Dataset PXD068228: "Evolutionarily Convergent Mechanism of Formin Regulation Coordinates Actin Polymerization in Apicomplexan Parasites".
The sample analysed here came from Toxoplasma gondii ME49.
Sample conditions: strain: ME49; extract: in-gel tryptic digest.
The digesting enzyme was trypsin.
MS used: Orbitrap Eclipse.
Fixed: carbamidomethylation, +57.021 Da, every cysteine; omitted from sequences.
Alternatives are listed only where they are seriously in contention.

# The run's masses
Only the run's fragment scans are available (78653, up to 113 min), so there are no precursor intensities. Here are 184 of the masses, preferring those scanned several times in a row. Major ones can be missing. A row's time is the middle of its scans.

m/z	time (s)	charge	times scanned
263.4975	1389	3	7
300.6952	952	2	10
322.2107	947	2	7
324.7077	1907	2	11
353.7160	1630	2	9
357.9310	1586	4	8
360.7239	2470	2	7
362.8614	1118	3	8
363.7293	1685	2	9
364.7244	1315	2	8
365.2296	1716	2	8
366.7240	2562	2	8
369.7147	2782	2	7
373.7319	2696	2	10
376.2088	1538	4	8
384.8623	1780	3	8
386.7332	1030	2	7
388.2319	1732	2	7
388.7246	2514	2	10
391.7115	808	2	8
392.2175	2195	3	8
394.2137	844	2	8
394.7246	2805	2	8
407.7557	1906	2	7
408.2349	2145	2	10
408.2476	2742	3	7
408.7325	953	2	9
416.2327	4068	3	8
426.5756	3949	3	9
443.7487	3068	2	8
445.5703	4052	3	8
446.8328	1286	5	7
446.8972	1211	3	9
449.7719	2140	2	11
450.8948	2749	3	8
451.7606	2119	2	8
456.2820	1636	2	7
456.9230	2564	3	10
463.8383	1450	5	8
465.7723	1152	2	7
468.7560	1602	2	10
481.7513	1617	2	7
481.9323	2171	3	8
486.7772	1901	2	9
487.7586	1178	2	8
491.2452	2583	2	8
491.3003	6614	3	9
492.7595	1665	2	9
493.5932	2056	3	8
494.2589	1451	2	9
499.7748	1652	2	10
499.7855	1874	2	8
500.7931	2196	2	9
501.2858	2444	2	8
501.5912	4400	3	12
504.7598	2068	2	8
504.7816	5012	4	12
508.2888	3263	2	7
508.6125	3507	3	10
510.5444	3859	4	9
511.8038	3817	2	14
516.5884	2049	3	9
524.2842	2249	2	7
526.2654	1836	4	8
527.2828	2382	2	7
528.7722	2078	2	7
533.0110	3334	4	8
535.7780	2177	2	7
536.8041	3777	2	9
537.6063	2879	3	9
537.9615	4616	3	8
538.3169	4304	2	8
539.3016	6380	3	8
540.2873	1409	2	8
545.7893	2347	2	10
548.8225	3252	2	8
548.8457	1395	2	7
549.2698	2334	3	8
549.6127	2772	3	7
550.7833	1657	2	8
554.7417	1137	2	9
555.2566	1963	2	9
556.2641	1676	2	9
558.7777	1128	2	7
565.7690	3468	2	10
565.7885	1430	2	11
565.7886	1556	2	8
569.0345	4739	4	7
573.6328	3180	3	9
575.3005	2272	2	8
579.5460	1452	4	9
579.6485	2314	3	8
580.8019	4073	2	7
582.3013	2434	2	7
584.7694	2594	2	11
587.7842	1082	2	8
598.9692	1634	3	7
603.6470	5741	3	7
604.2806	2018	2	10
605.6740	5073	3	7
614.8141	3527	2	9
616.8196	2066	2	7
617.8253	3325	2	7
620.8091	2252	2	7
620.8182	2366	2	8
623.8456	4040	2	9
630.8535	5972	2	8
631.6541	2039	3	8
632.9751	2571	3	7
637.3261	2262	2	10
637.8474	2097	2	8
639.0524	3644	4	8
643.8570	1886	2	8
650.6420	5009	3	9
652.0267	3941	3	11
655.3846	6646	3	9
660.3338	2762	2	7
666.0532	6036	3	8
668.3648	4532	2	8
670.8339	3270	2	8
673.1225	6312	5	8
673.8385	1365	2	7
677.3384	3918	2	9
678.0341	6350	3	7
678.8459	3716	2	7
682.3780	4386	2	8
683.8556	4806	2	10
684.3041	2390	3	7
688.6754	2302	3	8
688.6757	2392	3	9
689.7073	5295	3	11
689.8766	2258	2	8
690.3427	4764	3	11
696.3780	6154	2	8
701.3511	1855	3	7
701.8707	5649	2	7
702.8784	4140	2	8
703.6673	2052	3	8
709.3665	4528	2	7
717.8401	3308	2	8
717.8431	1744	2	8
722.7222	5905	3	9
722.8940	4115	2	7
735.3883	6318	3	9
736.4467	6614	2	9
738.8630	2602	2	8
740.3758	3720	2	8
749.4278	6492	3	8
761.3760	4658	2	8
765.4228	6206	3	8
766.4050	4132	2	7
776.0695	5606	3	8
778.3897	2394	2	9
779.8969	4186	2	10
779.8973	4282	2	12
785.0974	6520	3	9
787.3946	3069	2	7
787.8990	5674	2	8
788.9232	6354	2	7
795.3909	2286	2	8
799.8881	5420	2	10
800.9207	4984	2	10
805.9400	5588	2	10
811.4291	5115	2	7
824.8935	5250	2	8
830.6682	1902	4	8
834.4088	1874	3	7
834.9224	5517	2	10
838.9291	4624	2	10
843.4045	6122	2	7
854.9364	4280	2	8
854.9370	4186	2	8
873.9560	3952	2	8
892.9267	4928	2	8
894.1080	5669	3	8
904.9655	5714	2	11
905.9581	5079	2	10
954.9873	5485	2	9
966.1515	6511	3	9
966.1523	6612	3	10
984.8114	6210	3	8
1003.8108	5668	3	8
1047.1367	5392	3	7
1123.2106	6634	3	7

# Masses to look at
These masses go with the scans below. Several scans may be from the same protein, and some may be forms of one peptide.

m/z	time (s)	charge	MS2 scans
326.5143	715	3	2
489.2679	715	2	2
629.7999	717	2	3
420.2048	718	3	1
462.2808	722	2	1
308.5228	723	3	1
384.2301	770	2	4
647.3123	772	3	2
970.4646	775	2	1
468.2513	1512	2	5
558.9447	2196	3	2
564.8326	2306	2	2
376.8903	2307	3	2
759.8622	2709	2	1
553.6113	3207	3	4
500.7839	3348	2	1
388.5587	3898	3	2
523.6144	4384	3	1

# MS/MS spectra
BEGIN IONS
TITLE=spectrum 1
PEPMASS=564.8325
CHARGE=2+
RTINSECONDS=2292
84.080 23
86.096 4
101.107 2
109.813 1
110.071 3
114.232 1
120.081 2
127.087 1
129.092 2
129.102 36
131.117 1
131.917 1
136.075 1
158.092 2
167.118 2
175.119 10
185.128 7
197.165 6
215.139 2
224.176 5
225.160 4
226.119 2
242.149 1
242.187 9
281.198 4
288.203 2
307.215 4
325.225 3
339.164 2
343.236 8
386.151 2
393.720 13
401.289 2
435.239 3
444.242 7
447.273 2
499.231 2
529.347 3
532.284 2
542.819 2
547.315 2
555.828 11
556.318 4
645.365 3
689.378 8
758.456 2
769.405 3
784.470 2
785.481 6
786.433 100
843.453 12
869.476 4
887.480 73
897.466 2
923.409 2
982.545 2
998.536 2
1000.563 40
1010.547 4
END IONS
Best candidate: KLTPCQLLR
Est. probability: 0.99
Close rivals: nothing close
Protein: Helicase associated domain (Ha2) protein (TGME49_318440, A0A125YMN8)
Peak assignments:
ion	m/z
K-NH3 immonium	84.080
L/I immonium	86.096
a1	101.107
y1-NH3	158.092
y1	175.119
int. LT	215.139
b2-H2O	224.176
b2-NH3	225.160
int. QL	242.149
b2	242.187
y2	288.203
b3-H2O	325.225
b3	343.236
int. PCQ	386.151
y6++	393.720
y3	401.289
y7-H2O++	435.239
y7++	444.242
int. PCQL	499.231
y4	529.347
parent-H2O++	555.828
parent-NH3++	556.318
y5	689.378
y6-NH3	769.405
y6	786.433
y7-H2O	869.476
y7	887.480
y8-H2O	982.545
y8	1000.563

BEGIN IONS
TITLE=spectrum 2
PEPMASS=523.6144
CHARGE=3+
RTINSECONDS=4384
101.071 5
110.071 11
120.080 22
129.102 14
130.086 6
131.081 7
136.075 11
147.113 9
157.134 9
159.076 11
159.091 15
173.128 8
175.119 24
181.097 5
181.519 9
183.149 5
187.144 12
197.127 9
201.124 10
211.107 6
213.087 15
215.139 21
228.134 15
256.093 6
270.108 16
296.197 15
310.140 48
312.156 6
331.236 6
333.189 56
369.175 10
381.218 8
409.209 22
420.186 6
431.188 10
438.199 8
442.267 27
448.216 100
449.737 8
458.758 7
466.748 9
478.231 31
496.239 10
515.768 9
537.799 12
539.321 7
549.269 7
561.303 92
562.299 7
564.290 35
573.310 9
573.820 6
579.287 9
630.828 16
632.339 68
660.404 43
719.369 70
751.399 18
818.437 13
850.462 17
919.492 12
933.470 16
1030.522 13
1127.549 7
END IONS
Best candidate: LTVQPPDVSALDSAR
Est. probability: 0.99
Close rivals: nothing close
Protein: Helicase associated domain (Ha2) protein (TGME49_318440, A0A125YMN8)
Peak assignments:
ion	m/z
Q immonium	101.071
int. SA-CO	131.081
int. SA	159.076
int. TV-CO	173.128
y1	175.119
a2	187.144
b2-H2O	197.127
int. TV	201.124
int. PD	213.087
b2	215.139
int. VQ	228.134
b3-H2O	296.197
int. PPD	310.140
int. PDV	312.156
y3	333.189
int. PPDV	409.209
y4-NH3	431.188
int. QPPD	438.199
b4	442.267
y4	448.216
int. PPDVS	496.239
y10++	515.768
b5	539.321
y5	561.303
y11++	564.290
y6	632.339
y7	719.369
b7	751.399
y8	818.437
b8	850.462
b9-H2O	919.492
y9	933.470
y10	1030.522

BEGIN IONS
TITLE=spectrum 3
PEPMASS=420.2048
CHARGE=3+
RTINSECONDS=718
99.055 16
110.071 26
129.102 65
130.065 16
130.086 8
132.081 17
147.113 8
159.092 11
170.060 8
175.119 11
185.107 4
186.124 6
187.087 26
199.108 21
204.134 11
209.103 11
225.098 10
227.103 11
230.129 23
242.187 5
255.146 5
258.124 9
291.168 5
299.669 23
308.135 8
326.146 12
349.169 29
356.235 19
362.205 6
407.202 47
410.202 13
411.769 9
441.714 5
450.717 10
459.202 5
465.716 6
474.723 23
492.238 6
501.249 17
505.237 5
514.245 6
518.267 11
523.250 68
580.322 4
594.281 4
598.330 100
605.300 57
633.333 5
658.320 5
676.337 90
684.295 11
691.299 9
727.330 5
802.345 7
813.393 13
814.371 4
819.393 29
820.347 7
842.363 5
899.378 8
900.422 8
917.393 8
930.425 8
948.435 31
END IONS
Best candidate: AWTSHASSQQR
Est. probability: 0.99
Close rivals: nothing close
Protein: Helicase associated domain (Ha2) protein (TGME49_318440, A0A125YMN8)
Peak assignments:
ion	m/z
H immonium	110.071
W immonium	159.092
y1	175.119
a2	230.129
b2	258.124
int. TSH-H2O	308.135
int. TSH	326.146
y7++	407.202
y8-H2O++	441.714
y8++	450.717
y9-H2O++	492.238
y4	518.267
y10++	594.281
y5	605.300
y6-H2O	658.320
y6	676.337
y7	813.393
y8	900.422
Probable co-eluting peptide: GGVPEADRDASGK (3+, m/z 420.21): y1 147.113, y2 204.134, y3 291.168, y4 362.205, y6 633.333, y8 819.393, y9 948.435

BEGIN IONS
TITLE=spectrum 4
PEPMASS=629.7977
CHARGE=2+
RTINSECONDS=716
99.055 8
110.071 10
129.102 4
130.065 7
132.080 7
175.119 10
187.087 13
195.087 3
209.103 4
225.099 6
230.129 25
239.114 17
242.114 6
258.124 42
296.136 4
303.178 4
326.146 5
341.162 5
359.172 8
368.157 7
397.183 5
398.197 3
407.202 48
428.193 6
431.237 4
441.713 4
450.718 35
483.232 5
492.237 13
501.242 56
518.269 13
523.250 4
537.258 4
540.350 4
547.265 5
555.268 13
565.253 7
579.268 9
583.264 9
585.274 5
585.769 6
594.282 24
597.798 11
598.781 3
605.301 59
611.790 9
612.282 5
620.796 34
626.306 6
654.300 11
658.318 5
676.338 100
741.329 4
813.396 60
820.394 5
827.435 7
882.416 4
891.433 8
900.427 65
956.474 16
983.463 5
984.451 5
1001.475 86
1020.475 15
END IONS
Same neutral mass as scan 3, at another charge and at about the same time. The peaks in common include scan 3's y4, y5, y6, y7, y7++, y8, y8++ and y10++.
Best candidate: AWTSHASSQQR
Est. probability: 0.99
Close rivals: nothing close
Protein: Helicase associated domain (Ha2) protein (TGME49_318440, A0A125YMN8)
Peak assignments:
ion	m/z
H immonium	110.071
y1	175.119
int. HA	209.103
int. SH	225.099
a2	230.129
b2	258.124
int. SHA	296.136
y2	303.178
int. TSH	326.146
b3-H2O	341.162
b3	359.172
int. TSHA	397.183
y7-H2O++	398.197
y7++	407.202
b4-H2O	428.193
y3	431.237
y8-H2O++	441.713
y8++	450.718
y9-H2O++	492.237
y9++	501.242
y4	518.269
a5	555.268
b5-H2O	565.253
b5	583.264
y10-H2O++	585.274
y10-NH3++	585.769
y10++	594.282
y5	605.301
parent-H2O++	620.796
a6	626.306
b6	654.300
y6	676.338
b7	741.329
y7	813.396
y8-H2O	882.416
y8	900.427
y9-H2O	983.463
y9-NH3	984.451
y9	1001.475

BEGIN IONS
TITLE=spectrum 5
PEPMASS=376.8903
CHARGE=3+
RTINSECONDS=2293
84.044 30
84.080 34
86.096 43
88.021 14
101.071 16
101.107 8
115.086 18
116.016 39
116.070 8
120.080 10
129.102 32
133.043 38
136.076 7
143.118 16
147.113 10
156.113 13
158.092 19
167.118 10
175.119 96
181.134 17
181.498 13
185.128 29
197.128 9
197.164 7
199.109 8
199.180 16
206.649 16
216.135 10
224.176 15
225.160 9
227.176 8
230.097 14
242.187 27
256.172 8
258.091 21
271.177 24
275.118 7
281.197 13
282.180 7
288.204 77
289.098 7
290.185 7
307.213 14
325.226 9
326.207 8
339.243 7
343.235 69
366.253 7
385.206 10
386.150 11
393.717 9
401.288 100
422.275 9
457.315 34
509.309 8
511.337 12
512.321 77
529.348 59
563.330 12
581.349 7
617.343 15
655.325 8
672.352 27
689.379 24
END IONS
Same neutral mass as scan 1, in a different charge state and at about the same time. The peaks in common include scan 1's b2, b3, y1, y2, y3, y4, y5 and y6++.
Best candidate: KLTPCQLLR
Est. probability: 0.99
Close rivals: nothing close
Protein: Helicase associated domain (Ha2) protein (TGME49_318440, A0A125YMN8)
Peak assignments:
ion	m/z
Q-NH3 immonium	84.044
K-NH3 immonium	84.080
L/I immonium	86.096
Q immonium	101.071
a1	101.107
C(cam) immonium	133.043
y1-NH3	158.092
y1	175.119
int. TP	199.109
int. LL-CO	199.180
b2-H2O	224.176
b2-NH3	225.160
int. LL	227.176
int. PC-CO	230.097
b2	242.187
int. PC	258.091
y2-NH3	271.177
y2	288.204
int. CQ	289.098
b3-H2O	325.226
b3-NH3	326.207
b3	343.235
y6-NH3++	385.206
int. PCQ	386.150
y6++	393.717
y3	401.288
b4-H2O	422.275
y4-H2O	511.337
y4-NH3	512.321
y4	529.348
y5-NH3	672.352
y5	689.379

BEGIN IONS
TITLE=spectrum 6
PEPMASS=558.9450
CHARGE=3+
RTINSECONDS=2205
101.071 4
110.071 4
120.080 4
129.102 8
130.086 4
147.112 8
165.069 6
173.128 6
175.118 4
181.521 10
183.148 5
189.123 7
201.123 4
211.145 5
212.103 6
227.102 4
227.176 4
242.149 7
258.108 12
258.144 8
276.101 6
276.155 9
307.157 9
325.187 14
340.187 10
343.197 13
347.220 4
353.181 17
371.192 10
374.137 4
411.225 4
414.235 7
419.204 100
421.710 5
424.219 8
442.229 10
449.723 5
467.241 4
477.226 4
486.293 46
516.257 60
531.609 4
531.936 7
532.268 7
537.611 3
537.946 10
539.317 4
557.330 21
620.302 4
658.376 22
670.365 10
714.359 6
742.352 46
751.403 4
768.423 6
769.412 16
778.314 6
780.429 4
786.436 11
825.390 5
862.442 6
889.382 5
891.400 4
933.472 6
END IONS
Best candidate: RFDPPEM[+15.9949]QTAPLEK
Est. probability: 0.99
Close rivals: nothing close
Protein: Helicase associated domain (Ha2) protein (TGME49_318440, A0A125YMN8)
Peak assignments:
ion	m/z
Q immonium	101.071
F immonium	120.080
y1-H2O	129.102
y1-NH3	130.086
y1	147.112
int. PL-CO	183.148
int. PL	211.145
int. PE	227.102
y2-H2O	258.144
int. M[+15.9949]Q	276.101
y2	276.155
b5++	307.157
int. PLE	340.187
int. PEM[+15.9949]	374.137
int. APLE	411.225
b3	419.204
y8++	467.241
y4	486.293
b4	516.257
parent-CH4SO+++	537.611
y5-H2O	539.317
y5	557.330
y11-NH3++	620.302
y6	658.376
a6	714.359
b6	742.352
y7-H2O	768.423
y7-NH3	769.412
y7	786.436
b7-CH4SO	825.390
b7	889.382
y8	933.472

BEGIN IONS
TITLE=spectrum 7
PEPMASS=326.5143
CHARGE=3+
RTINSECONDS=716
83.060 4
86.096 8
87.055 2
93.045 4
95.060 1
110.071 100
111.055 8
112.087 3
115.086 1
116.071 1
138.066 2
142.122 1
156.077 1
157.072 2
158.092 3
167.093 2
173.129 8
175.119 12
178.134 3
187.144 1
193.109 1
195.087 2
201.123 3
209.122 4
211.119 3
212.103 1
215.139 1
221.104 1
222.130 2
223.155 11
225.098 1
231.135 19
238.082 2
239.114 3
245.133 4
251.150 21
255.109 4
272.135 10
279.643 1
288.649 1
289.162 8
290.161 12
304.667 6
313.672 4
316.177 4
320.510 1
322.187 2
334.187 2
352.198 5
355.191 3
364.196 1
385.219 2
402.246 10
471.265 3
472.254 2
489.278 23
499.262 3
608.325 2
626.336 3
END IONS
Best candidate: HLTHSLNR
Est. probability: 0.99
Close rivals: nothing close
Protein: Helicase associated domain (Ha2) protein (TGME49_318440, A0A125YMN8)
Peak assignments:
ion	m/z
L/I immonium	86.096
N immonium	87.055
H immonium	110.071
R-NH3 immonium	112.087
y1-NH3	158.092
int. SL-CO	173.129
y1	175.119
int. LT-CO	187.144
int. SL	201.123
int. TH-CO	211.119
int. LT	215.139
int. TH-H2O	221.104
a2	223.155
int. HS	225.098
int. TH	239.114
b4++	245.133
b2	251.150
y2-NH3	272.135
b5-H2O++	279.643
b5++	288.649
y2	289.162
y5-H2O++	304.667
y5++	313.672
parent-H2O+++	320.510
b3-H2O	334.187
b3	352.198
y6-H2O++	355.191
y6++	364.196
y3-NH3	385.219
y3	402.246
y4-H2O	471.265
y4-NH3	472.254
y4	489.278
y5-H2O	608.325
y5	626.336

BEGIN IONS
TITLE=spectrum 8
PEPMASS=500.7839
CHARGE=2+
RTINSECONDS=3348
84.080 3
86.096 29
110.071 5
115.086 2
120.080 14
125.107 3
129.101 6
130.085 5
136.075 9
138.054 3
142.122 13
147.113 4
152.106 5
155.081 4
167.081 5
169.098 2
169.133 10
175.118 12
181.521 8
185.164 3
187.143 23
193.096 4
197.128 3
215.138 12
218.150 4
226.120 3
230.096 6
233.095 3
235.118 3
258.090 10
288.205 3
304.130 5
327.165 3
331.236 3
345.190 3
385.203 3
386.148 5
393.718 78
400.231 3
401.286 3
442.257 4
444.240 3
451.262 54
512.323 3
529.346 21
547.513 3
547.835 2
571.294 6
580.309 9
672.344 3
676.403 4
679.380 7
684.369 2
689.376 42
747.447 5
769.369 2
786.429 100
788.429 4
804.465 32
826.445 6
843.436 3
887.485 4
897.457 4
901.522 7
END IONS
Against scan 5, the neutral mass is about 128.10 Da lighter. Recurring here: that scan's y1, y2, y3, y4, y5 and y6++. Shifted by that mass: scan 5's b3 to 215.138 (b2 here).
Best candidate: LTPCQLLR
Est. probability: 0.99
Close rivals: nothing close
Protein: Helicase associated domain (Ha2) protein (TGME49_318440, A0A125YMN8)
Peak assignments:
ion	m/z
L/I immonium	86.096
y1	175.118
a2	187.143
b2-H2O	197.128
b2	215.138
int. PC-CO	230.096
int. PC	258.090
y2	288.205
y5++	345.190
y6-NH3++	385.203
int. PCQ	386.148
y6++	393.718
y3	401.286
y7++	444.240
y4-NH3	512.323
y4	529.346
y5-NH3	672.344
y5	689.376
y6	786.429
b7	826.445
y7	887.485

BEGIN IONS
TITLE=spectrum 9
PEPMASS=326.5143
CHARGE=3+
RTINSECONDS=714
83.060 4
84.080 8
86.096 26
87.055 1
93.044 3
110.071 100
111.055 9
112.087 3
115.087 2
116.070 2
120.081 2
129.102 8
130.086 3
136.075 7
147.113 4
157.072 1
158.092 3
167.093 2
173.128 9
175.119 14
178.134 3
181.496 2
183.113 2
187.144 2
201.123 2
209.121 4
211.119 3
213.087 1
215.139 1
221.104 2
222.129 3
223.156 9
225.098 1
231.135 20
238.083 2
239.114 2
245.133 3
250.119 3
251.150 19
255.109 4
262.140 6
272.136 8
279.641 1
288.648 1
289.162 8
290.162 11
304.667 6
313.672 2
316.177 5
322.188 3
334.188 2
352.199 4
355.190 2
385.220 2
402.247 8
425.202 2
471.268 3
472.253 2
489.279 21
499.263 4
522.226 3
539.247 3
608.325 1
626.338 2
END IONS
Same precursor as scan 7 and at about the same time. Recurring here: that scan's b4++, b5++, y1, y2, y3, y4, y5 and y5++.
Best candidate: HLTHSLNR
Est. probability: 0.99
Close rivals: nothing close
Protein: Helicase associated domain (Ha2) protein (TGME49_318440, A0A125YMN8)
Peak assignments:
ion	m/z
L/I immonium	86.096
N immonium	87.055
H immonium	110.071
R-NH3 immonium	112.087
y1-NH3	158.092
int. SL-CO	173.128
y1	175.119
int. SL-H2O	183.113
int. LT-CO	187.144
int. SL	201.123
int. TH-CO	211.119
int. LT	215.139
int. TH-H2O	221.104
a2	223.156
int. HS	225.098
int. TH	239.114
b4++	245.133
b2	251.150
y2-NH3	272.136
b5-H2O++	279.641
b5++	288.648
y2	289.162
y5-H2O++	304.667
y5++	313.672
b3-H2O	334.188
b3	352.199
y6-H2O++	355.190
y3-NH3	385.220
y3	402.247
y4-H2O	471.268
y4-NH3	472.253
y4	489.279
y5-H2O	608.325
y5	626.338

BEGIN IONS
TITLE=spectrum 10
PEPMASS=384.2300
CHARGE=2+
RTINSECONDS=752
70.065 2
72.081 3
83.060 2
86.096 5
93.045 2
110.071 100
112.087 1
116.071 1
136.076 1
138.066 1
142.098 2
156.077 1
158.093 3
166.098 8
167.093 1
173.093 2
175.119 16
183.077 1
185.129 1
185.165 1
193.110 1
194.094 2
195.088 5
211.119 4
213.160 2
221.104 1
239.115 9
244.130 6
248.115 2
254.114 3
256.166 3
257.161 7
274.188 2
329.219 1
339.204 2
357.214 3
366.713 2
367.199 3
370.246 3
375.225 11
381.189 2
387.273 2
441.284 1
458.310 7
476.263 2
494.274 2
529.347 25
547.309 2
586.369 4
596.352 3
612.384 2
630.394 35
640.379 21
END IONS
Best candidate: HTAALVR
Est. probability: 0.99
Close rivals: nothing close
Protein: Helicase associated domain (Ha2) protein (TGME49_318440, A0A125YMN8)
Peak assignments:
ion	m/z
V immonium	72.081
L/I immonium	86.096
H immonium	110.071
R-NH3 immonium	112.087
y1-NH3	158.093
int. TA	173.093
y1	175.119
int. AL	185.129
int. LV-CO	185.165
a2	211.119
int. LV	213.160
b2-H2O	221.104
b2	239.115
int. TAA	244.130
int. AAL	256.166
y2-NH3	257.161
y2	274.188
int. TAAL	357.214
y3-NH3	370.246
parent-H2O++	375.225
b4	381.189
y3	387.273
y4-NH3	441.284
y4	458.310
b5-H2O	476.263
b5	494.274
y5	529.347
y6-H2O	612.384
y6	630.394

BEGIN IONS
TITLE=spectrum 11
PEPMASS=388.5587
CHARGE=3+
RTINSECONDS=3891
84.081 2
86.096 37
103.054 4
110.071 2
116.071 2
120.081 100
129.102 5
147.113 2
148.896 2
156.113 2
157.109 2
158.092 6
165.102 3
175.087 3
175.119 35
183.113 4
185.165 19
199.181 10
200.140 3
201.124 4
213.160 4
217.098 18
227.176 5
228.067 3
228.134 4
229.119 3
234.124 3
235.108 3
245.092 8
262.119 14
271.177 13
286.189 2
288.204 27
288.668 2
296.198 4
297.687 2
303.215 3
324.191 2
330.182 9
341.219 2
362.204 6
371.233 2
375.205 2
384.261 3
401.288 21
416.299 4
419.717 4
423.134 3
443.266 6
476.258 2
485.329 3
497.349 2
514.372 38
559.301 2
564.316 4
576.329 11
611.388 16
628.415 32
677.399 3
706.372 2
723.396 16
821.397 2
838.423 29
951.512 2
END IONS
Best candidate: IVIDFCLKR
Est. probability: 0.99
Close rivals: nothing close
Protein: Helicase associated domain (Ha2) protein (TGME49_318440, A0A125YMN8)
Peak assignments:
ion	m/z
K-NH3 immonium	84.081
L/I immonium	86.096
F immonium	120.081
y1-H2O	157.109
y1-NH3	158.092
y1	175.119
a2	185.165
y3-NH3++	200.140
int. ID-CO	201.124
b2	213.160
int. ID	229.119
y2-NH3	286.189
y4++	288.668
y2	303.215
y5++	362.204
y3	416.299
y6++	419.717
int. DFC	423.134
y7++	476.258
y4-NH3	559.301
y4	576.329
y5-NH3	706.372
y5	723.396
y6-NH3	821.397
y6	838.423
y7	951.512

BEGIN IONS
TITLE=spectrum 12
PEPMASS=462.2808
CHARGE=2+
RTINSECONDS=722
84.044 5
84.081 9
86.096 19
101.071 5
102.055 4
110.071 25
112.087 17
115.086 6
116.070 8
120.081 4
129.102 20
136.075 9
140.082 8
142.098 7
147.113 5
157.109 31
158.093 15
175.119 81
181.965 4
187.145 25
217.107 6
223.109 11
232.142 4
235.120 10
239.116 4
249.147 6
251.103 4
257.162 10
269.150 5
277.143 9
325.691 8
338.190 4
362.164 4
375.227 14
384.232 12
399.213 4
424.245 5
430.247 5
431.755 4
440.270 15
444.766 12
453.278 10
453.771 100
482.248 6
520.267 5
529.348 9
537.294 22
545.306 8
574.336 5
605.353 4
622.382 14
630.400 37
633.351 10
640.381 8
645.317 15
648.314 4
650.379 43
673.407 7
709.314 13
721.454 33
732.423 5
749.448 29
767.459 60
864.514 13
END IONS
Compared with scan 10, the neutral mass is about 156.10 Da heavier. The peaks in common include scan 10's y1, y5 and y6. Shifted by that mass: scan 10's b4 to 537.294 (b5 here), b5 to 650.379 (b6 here).
Best candidate: RHTAALVR
Est. probability: 0.99
Close rivals: nothing close
Protein: Helicase associated domain (Ha2) protein (TGME49_318440, A0A125YMN8)
Peak assignments:
ion	m/z
L/I immonium	86.096
H immonium	110.071
R-NH3 immonium	112.087
y1-H2O	157.109
y1-NH3	158.093
y1	175.119
int. HT	239.116
y2-NH3	257.162
b5++	269.150
b2-NH3	277.143
b6++	325.691
b7++	375.227
y7++	384.232
parent-H2O++	453.278
parent-NH3++	453.771
b5-NH3	520.267
y5	529.348
b5	537.294
a6	622.382
y6	630.400
b6-NH3	633.351
b6	650.379
a7	721.454
b7-NH3	732.423
b7	749.448
y7	767.459

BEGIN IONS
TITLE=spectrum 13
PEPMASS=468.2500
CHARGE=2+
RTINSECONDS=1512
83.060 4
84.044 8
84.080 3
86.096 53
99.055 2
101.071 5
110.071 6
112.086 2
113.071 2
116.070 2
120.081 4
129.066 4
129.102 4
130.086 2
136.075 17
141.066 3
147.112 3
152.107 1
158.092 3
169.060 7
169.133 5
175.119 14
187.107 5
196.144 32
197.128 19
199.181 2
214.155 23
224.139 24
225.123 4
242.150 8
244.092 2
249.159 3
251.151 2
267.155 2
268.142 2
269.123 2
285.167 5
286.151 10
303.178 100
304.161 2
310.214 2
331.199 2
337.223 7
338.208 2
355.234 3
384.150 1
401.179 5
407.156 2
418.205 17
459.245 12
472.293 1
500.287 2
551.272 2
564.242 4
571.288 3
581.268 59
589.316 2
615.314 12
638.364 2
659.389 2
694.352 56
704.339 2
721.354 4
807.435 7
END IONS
Best candidate: QLIYDQR
Est. probability: 0.99
Close rivals: nothing close
Protein: Helicase associated domain (Ha2) protein (TGME49_318440, A0A125YMN8)
Peak assignments:
ion	m/z
Q-NH3 immonium	84.044
L/I immonium	86.096
a1	101.071
R-NH3 immonium	112.086
Y immonium	136.075
y1-NH3	158.092
y1	175.119
a2	214.155
b2-H2O	224.139
b2-NH3	225.123
b2	242.150
int. DQ	244.092
y2-H2O	285.167
y2-NH3	286.151
y2	303.178
b3-H2O	337.223
b3-NH3	338.208
b3	355.234
y3-NH3	401.179
int. YDQ	407.156
y3	418.205
parent-H2O++	459.245
b4-H2O	500.287
y4-NH3	564.242
y4	581.268
b5-H2O	615.314
y5	694.352
y6	807.435

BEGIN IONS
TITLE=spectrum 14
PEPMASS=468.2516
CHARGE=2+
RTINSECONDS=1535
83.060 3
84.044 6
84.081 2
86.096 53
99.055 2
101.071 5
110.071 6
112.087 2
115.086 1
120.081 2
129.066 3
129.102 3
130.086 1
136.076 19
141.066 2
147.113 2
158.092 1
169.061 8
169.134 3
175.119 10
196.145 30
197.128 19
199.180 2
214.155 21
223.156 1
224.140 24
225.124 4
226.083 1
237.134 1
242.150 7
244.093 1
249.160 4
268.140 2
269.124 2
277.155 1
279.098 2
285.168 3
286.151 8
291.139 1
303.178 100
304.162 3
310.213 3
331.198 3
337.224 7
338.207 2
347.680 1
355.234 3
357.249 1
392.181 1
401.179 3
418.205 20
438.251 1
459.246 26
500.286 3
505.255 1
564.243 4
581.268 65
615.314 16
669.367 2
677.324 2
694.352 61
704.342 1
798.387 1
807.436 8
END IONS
The same precursor as scan 13 and at about the same time. Shared peaks include scan 13's b2, b3, y1, y2, y3, y4, y5 and y6.
Best candidate: QLIYDQR
Est. probability: 0.99
Close rivals: nothing close
Protein: Helicase associated domain (Ha2) protein (TGME49_318440, A0A125YMN8)
Peak assignments:
ion	m/z
Q-NH3 immonium	84.044
L/I immonium	86.096
a1	101.071
R-NH3 immonium	112.087
Y immonium	136.076
y1-NH3	158.092
y1	175.119
a2	214.155
b2-H2O	224.140
b2-NH3	225.124
b2	242.150
int. DQ	244.093
int. IY-CO	249.160
int. IY	277.155
int. YD	279.098
y2-H2O	285.168
y2-NH3	286.151
y4++	291.139
y2	303.178
b3-H2O	337.224
b3-NH3	338.207
y5++	347.680
b3	355.234
int. IYD	392.181
y3-NH3	401.179
y3	418.205
parent-H2O++	459.246
b4-H2O	500.286
y4-NH3	564.243
y4	581.268
b5-H2O	615.314
y5-NH3	677.324
y5	694.352
y6	807.436

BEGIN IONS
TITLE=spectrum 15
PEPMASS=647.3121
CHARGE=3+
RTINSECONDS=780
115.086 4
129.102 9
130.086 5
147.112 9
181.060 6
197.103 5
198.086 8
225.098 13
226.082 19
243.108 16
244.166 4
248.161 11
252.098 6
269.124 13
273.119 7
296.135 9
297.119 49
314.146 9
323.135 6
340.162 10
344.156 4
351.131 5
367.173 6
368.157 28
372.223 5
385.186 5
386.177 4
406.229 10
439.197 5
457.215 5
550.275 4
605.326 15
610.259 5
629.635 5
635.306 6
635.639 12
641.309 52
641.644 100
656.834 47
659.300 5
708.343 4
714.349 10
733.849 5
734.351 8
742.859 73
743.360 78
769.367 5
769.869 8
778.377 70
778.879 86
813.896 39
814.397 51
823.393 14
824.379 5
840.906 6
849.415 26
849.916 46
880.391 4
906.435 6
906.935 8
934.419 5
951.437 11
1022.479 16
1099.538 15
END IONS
Best candidate: QNAAAGDGRPGPQDAQGTTK
Est. probability: 0.99
Close rivals: nothing close
Protein: Helicase associated domain (Ha2) protein (TGME49_318440, A0A125YMN8)
Peak assignments:
ion	m/z
y1-H2O	129.102
y1-NH3	130.086
y1	147.112
b2-H2O	225.098
b2-NH3	226.082
b2	243.108
y2	248.161
b3-H2O	296.135
b3-NH3	297.119
b3	314.146
b4-H2O	367.173
b4-NH3	368.157
b4	385.186
int. GDGR	386.177
y4	406.229
b5-NH3	439.197
y11++	550.275
y6	605.326
b7-H2O	610.259
parent-H2O+++	641.309
parent-H2O+++ iso1	641.644
y13++	656.834
b14-H2O++	659.300
y14++	714.349
y15-H2O++	733.849
y15-NH3++	734.351
y15++	742.859
y15++ iso1	743.360
y16-H2O++	769.367
y16-NH3++	769.869
y16++	778.377
y16++ iso1	778.879
y17++	813.896
y17++ iso1	814.397
y18-NH3++	840.906
y18++	849.415
y18++ iso1	849.916
y19++	906.435
y19++ iso1	906.935
y11	1099.538

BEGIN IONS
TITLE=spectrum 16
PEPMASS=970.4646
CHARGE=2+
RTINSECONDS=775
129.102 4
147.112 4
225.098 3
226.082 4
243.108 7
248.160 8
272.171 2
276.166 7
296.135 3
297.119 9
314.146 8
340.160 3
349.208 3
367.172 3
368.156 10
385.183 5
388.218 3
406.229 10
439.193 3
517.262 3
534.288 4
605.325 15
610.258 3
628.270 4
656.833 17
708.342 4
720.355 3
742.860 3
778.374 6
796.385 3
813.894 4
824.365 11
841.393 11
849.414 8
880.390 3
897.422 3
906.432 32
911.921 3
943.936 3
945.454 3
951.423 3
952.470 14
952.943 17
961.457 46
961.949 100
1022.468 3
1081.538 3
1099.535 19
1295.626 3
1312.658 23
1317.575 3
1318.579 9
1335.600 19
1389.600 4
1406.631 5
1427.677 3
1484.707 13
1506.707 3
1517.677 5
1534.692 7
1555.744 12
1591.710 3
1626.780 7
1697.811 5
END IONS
The same neutral mass as scan 15, at another charge and at about the same time. Recurring here: that scan's y6, y11, y13++, y15++, y16++, y17++, y18++ and y19++.
Best candidate: QNAAAGDGRPGPQDAQGTTK
Est. probability: 0.99
Close rivals: nothing close
Protein: Helicase associated domain (Ha2) protein (TGME49_318440, A0A125YMN8)
Peak assignments:
ion	m/z
y1-H2O	129.102
y1	147.112
b2-H2O	225.098
b2-NH3	226.082
b2	243.108
y2	248.160
b3-H2O	296.135
b3-NH3	297.119
b3	314.146
y3	349.208
b4-H2O	367.172
b4-NH3	368.156
b4	385.183
y4-H2O	388.218
y4	406.229
b5-NH3	439.193
y5-NH3	517.262
y5	534.288
y6	605.325
b7-H2O	610.258
b7	628.270
y13++	656.833
y7	720.355
y15++	742.860
y16++	778.374
y17++	813.894
b9-NH3	824.365
b9	841.393
y18++	849.414
y19++	906.432
y9	945.454
parent-H2O++	961.457
parent-NH3++	961.949
y11-H2O	1081.538
y11	1099.535
y13-NH3	1295.626
y13	1312.658
b14-NH3	1318.579
b14	1335.600
b15-NH3	1389.600
b15	1406.631
y14	1427.677
y15	1484.707
a16	1506.707
b16-NH3	1517.677
b16	1534.692
y16	1555.744
b17	1591.710
y17	1626.780
y18	1697.811

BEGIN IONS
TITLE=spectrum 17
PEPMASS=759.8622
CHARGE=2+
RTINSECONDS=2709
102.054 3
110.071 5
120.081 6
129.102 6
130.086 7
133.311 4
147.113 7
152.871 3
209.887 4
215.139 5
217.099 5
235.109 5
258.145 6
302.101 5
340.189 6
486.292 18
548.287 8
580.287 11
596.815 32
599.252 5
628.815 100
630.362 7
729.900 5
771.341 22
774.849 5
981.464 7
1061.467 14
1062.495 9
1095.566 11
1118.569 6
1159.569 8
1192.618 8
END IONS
Best candidate: FDPPEM[+15.9949]QTAPLEK
Est. probability: 0.90
Close rivals: nothing close
Protein: Helicase associated domain (Ha2) protein (TGME49_318440, A0A125YMN8)
Peak assignments:
ion	m/z
E immonium	102.054
F immonium	120.081
y1-H2O	129.102
y1-NH3	130.086
y1	147.113
a2	235.109
y2-H2O	258.145
int. PLE	340.189
y4	486.292
y10-CH4SO++	548.287
y10++	580.287
y11-CH4SO++	596.815
int. PPEM[+15.9949]Q	599.252
y11++	628.815
y10-CH4SO	1095.566
y10	1159.569
y11-CH4SO	1192.618

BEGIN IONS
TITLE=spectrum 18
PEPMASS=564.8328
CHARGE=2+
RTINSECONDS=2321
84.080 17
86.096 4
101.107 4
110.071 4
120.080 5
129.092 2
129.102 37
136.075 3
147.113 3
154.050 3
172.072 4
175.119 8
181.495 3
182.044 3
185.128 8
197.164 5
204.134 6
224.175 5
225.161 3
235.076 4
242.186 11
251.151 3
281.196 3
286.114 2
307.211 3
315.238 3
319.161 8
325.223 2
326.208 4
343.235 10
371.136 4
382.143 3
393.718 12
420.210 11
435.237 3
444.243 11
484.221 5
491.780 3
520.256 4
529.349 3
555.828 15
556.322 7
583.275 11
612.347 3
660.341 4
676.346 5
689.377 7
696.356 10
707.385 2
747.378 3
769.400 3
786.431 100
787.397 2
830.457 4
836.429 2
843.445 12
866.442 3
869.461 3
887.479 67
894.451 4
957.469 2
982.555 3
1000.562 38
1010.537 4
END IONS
Same precursor as scan 1 and at about the same time. Recurring here: that scan's y1, y4, y5, y6, y6++, y7, y7++ and y8.
Best candidate: KLTPCQLLR
Est. probability: 0.99
Close rivals: nothing close
Protein: Helicase associated domain (Ha2) protein (TGME49_318440, A0A125YMN8)
Peak assignments:
ion	m/z
K-NH3 immonium	84.080
L/I immonium	86.096
a1	101.107
y1	175.119
b2-H2O	224.175
b2-NH3	225.161
b2	242.186
a3	315.238
b3-H2O	325.223
b3-NH3	326.208
b3	343.235
y6++	393.718
y7-H2O++	435.237
y7++	444.243
y8-H2O++	491.780
y4	529.349
parent-H2O++	555.828
parent-NH3++	556.322
y5	689.377
y6-NH3	769.400
y6	786.431
y7-H2O	869.461
y7	887.479
y8-H2O	982.555
y8	1000.562

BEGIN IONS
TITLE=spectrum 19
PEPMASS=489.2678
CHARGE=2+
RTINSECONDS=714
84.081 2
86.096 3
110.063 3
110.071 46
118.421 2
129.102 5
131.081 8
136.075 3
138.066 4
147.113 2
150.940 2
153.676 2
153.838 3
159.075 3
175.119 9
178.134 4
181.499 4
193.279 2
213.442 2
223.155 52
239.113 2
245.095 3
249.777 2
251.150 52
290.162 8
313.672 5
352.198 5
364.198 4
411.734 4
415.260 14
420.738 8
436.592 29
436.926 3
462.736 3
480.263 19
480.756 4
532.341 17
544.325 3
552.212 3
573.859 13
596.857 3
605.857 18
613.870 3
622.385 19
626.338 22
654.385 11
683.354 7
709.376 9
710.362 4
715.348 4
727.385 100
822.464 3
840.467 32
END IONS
The same neutral mass as scan 7, at another charge and at about the same time. Shared peaks include that scan's b2, b3, y1, y5, y5++ and y6++.
Best candidate: HLTHSLNR
Est. probability: 0.98
Close rivals: nothing close
Protein: Helicase associated domain (Ha2) protein (TGME49_318440, A0A125YMN8)
Peak assignments:
ion	m/z
L/I immonium	86.096
H immonium	110.071
y1	175.119
a2	223.155
int. TH	239.113
b2	251.150
y5++	313.672
b3	352.198
y6++	364.198
y7-H2O++	411.734
y7++	420.738
parent-H2O++	480.263
parent-NH3++	480.756
y5	626.338
y6-H2O	709.376
y6-NH3	710.362
y6	727.385
y7-H2O	822.464
y7	840.467

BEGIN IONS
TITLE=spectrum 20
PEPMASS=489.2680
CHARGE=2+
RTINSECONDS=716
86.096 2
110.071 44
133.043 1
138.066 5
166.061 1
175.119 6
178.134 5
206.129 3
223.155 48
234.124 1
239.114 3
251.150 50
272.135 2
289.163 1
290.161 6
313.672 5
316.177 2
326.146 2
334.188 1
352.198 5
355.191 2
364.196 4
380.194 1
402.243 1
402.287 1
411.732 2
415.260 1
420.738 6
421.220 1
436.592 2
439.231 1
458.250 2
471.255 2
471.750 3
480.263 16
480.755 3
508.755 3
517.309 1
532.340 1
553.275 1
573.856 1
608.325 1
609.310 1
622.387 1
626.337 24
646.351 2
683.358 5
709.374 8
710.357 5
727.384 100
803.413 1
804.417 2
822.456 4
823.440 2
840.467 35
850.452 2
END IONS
Same neutral mass as scan 7, at another charge and at about the same time. Shared peaks include that scan's b2, b3, y1, y2, y3, y5, y5++ and y6++.
Best candidate: HLTHSLNR
Est. probability: 0.99
Close rivals: nothing close
Protein: Helicase associated domain (Ha2) protein (TGME49_318440, A0A125YMN8)
Peak assignments:
ion	m/z
L/I immonium	86.096
H immonium	110.071
y1	175.119
a2	223.155
int. TH	239.114
b2	251.150
y2-NH3	272.135
y2	289.163
y5++	313.672
int. THS	326.146
b3-H2O	334.188
b3	352.198
y6-H2O++	355.191
y6++	364.196
y3	402.243
y7-H2O++	411.732
y7++	420.738
int. LTHS	439.231
parent-H2O++	480.263
parent-NH3++	480.755
y5-H2O	608.325
y5-NH3	609.310
y5	626.337
y6-H2O	709.374
y6-NH3	710.357
y6	727.384
b7	803.413
y7-H2O	822.456
y7-NH3	823.440
y7	840.467

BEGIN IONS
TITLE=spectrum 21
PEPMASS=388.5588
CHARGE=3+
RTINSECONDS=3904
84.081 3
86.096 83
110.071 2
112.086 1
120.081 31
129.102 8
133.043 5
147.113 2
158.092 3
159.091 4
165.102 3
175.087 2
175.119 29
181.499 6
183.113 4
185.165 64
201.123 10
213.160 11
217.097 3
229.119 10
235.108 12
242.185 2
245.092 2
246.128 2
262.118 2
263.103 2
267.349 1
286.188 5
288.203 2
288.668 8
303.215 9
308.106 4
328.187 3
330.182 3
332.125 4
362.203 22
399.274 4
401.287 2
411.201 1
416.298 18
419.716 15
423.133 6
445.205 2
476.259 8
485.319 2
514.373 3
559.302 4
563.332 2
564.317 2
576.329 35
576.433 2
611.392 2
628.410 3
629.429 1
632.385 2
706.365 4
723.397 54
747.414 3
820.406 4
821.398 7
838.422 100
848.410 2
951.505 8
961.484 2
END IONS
The same precursor as scan 11 and at about the same time. Shared peaks include that scan's y4, y4++, y5, y5++, y6, y6++, y7 and y7++.
Best candidate: IVIDFCLKR
Est. probability: 0.99
Close rivals: nothing close
Protein: Helicase associated domain (Ha2) protein (TGME49_318440, A0A125YMN8)
Peak assignments:
ion	m/z
K-NH3 immonium	84.081
L/I immonium	86.096
R-NH3 immonium	112.086
F immonium	120.081
C(cam) immonium	133.043
y1-NH3	158.092
y1	175.119
a2	185.165
int. ID-CO	201.123
b2	213.160
int. ID	229.119
int. DF-CO	235.108
int. LK	242.185
int. DF	263.103
y2-NH3	286.188
y4++	288.668
y2	303.215
int. FC	308.106
int. VID	328.187
y5++	362.203
y3-NH3	399.274
y6-NH3++	411.201
y3	416.298
y6++	419.716
int. DFC	423.133
y7++	476.259
y4-NH3	559.302
y4	576.329
y5-NH3	706.365
y5	723.397
y6-H2O	820.406
y6-NH3	821.398
y6	838.422
y7	951.505

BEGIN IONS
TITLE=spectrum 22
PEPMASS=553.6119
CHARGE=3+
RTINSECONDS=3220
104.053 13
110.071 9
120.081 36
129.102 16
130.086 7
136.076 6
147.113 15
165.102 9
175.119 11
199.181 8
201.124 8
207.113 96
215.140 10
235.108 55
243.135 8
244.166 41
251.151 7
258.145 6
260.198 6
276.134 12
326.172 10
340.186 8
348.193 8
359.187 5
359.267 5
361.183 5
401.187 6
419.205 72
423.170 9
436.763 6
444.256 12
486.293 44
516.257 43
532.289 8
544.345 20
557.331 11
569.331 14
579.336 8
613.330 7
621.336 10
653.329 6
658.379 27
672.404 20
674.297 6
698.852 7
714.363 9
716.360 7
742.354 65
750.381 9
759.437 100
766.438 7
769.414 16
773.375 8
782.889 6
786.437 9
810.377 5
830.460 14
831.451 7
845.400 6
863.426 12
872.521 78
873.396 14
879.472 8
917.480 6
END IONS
Against scan 6, this peptide measures about 16.00 Da lighter. The peaks in common include that scan's b3, b4, b6, y1, y4, y5, y6 and y7. Moved by the same mass: scan 6's b7 to 873.396, y8 to 917.480.
Best candidate: RFDPPEMQTAPLEK
Est. probability: 0.99
Close rivals: nothing close
Protein: Helicase associated domain (Ha2) protein (TGME49_318440, A0A125YMN8)
Peak assignments:
ion	m/z
M immonium	104.053
F immonium	120.081
y1-H2O	129.102
y1-NH3	130.086
y1	147.113
y2-H2O	258.145
int. PLE	340.186
b3	419.205
y4	486.293
b4	516.257
y5	557.331
y6	658.379
a6	714.363
b6	742.354
y7-NH3	769.414
y7	786.437
a7	845.400
b7	873.396
y8	917.480
Probable co-eluting peptide: ASLHTQGDVEFLEGR (3+, m/z 553.61): y1 175.119, y3 361.183, y5 621.336, y6 750.381, b8 810.377

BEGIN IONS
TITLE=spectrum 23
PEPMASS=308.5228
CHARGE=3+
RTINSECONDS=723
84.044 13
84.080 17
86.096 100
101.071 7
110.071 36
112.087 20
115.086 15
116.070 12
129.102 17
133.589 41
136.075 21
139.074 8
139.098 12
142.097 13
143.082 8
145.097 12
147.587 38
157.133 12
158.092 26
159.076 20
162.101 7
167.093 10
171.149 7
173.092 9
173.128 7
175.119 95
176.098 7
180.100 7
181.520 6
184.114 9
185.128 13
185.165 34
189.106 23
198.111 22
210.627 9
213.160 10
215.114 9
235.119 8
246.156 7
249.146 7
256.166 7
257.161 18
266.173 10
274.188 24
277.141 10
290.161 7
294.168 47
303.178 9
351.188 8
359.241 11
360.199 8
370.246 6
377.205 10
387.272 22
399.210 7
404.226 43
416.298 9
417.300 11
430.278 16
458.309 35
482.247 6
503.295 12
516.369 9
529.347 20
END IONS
Against scan 10, the neutral mass is about 156.10 Da heavier. Recurring here: that scan's y1, y2, y3, y4 and y5.
Best candidate: RHTAALVR
Est. probability: 0.99
Close rivals: nothing close
Protein: Helicase associated domain (Ha2) protein (TGME49_318440, A0A125YMN8)
Peak assignments:
ion	m/z
L/I immonium	86.096
H immonium	110.071
R-NH3 immonium	112.087
int. AA-CO	115.086
b2-NH3++	139.074
int. AA	143.082
int. TA-CO	145.097
b2++	147.587
int. AL-CO	157.133
y1-NH3	158.092
int. TA	173.092
y1	175.119
int. AL	185.128
int. LV-CO	185.165
b3-H2O++	189.106
b3++	198.111
int. LV	213.160
int. AAL	256.166
y2-NH3	257.161
a2	266.173
y2	274.188
b2-NH3	277.141
b2	294.168
y3-NH3	370.246
b3-H2O	377.205
y3	387.272
y4	458.309
y5	529.347

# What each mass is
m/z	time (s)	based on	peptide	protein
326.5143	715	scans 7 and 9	HLTHSLNR	Helicase associated domain (Ha2) protein (A0A125YMN8)
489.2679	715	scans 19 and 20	HLTHSLNR	Helicase associated domain (Ha2) protein (A0A125YMN8)
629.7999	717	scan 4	AWTSHASSQQR	Helicase associated domain (Ha2) protein (A0A125YMN8)
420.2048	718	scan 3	AWTSHASSQQR	Helicase associated domain (Ha2) protein (A0A125YMN8)
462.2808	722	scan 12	RHTAALVR	Helicase associated domain (Ha2) protein (A0A125YMN8)
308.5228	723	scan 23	RHTAALVR	Helicase associated domain (Ha2) protein (A0A125YMN8)
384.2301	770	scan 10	HTAALVR	Helicase associated domain (Ha2) protein (A0A125YMN8)
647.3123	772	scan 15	QNAAAGDGRPGPQDAQGTTK	Helicase associated domain (Ha2) protein (A0A125YMN8)
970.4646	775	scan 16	QNAAAGDGRPGPQDAQGTTK	Helicase associated domain (Ha2) protein (A0A125YMN8)
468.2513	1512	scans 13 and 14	QLIYDQR	Helicase associated domain (Ha2) protein (A0A125YMN8)
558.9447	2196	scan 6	RFDPPEM[+15.9949]QTAPLEK	Helicase associated domain (Ha2) protein (A0A125YMN8)
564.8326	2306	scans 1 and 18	KLTPCQLLR	Helicase associated domain (Ha2) protein (A0A125YMN8)
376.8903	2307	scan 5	KLTPCQLLR	Helicase associated domain (Ha2) protein (A0A125YMN8)
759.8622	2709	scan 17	FDPPEM[+15.9949]QTAPLEK	Helicase associated domain (Ha2) protein (A0A125YMN8)
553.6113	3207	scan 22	RFDPPEMQTAPLEK	Helicase associated domain (Ha2) protein (A0A125YMN8)
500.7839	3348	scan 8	LTPCQLLR	Helicase associated domain (Ha2) protein (A0A125YMN8)
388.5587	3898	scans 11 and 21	IVIDFCLKR	Helicase associated domain (Ha2) protein (A0A125YMN8)
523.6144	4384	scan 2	LTVQPPDVSALDSAR	Helicase associated domain (Ha2) protein (A0A125YMN8)

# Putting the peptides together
- Scans 1, 2, 3, 4, 5, 6, 7, 8, 9, 10, 11, 12, 13, 14, 15, 16, 17, 18, 19, 20, 21, 22 and 23: 12 peptides of Helicase associated domain (Ha2) protein (TGME49_318440, A0A125YMN8). These scans cover residues 758-792, 819-832, 839-846, 858-877 and 884-907 of its 2234 residues.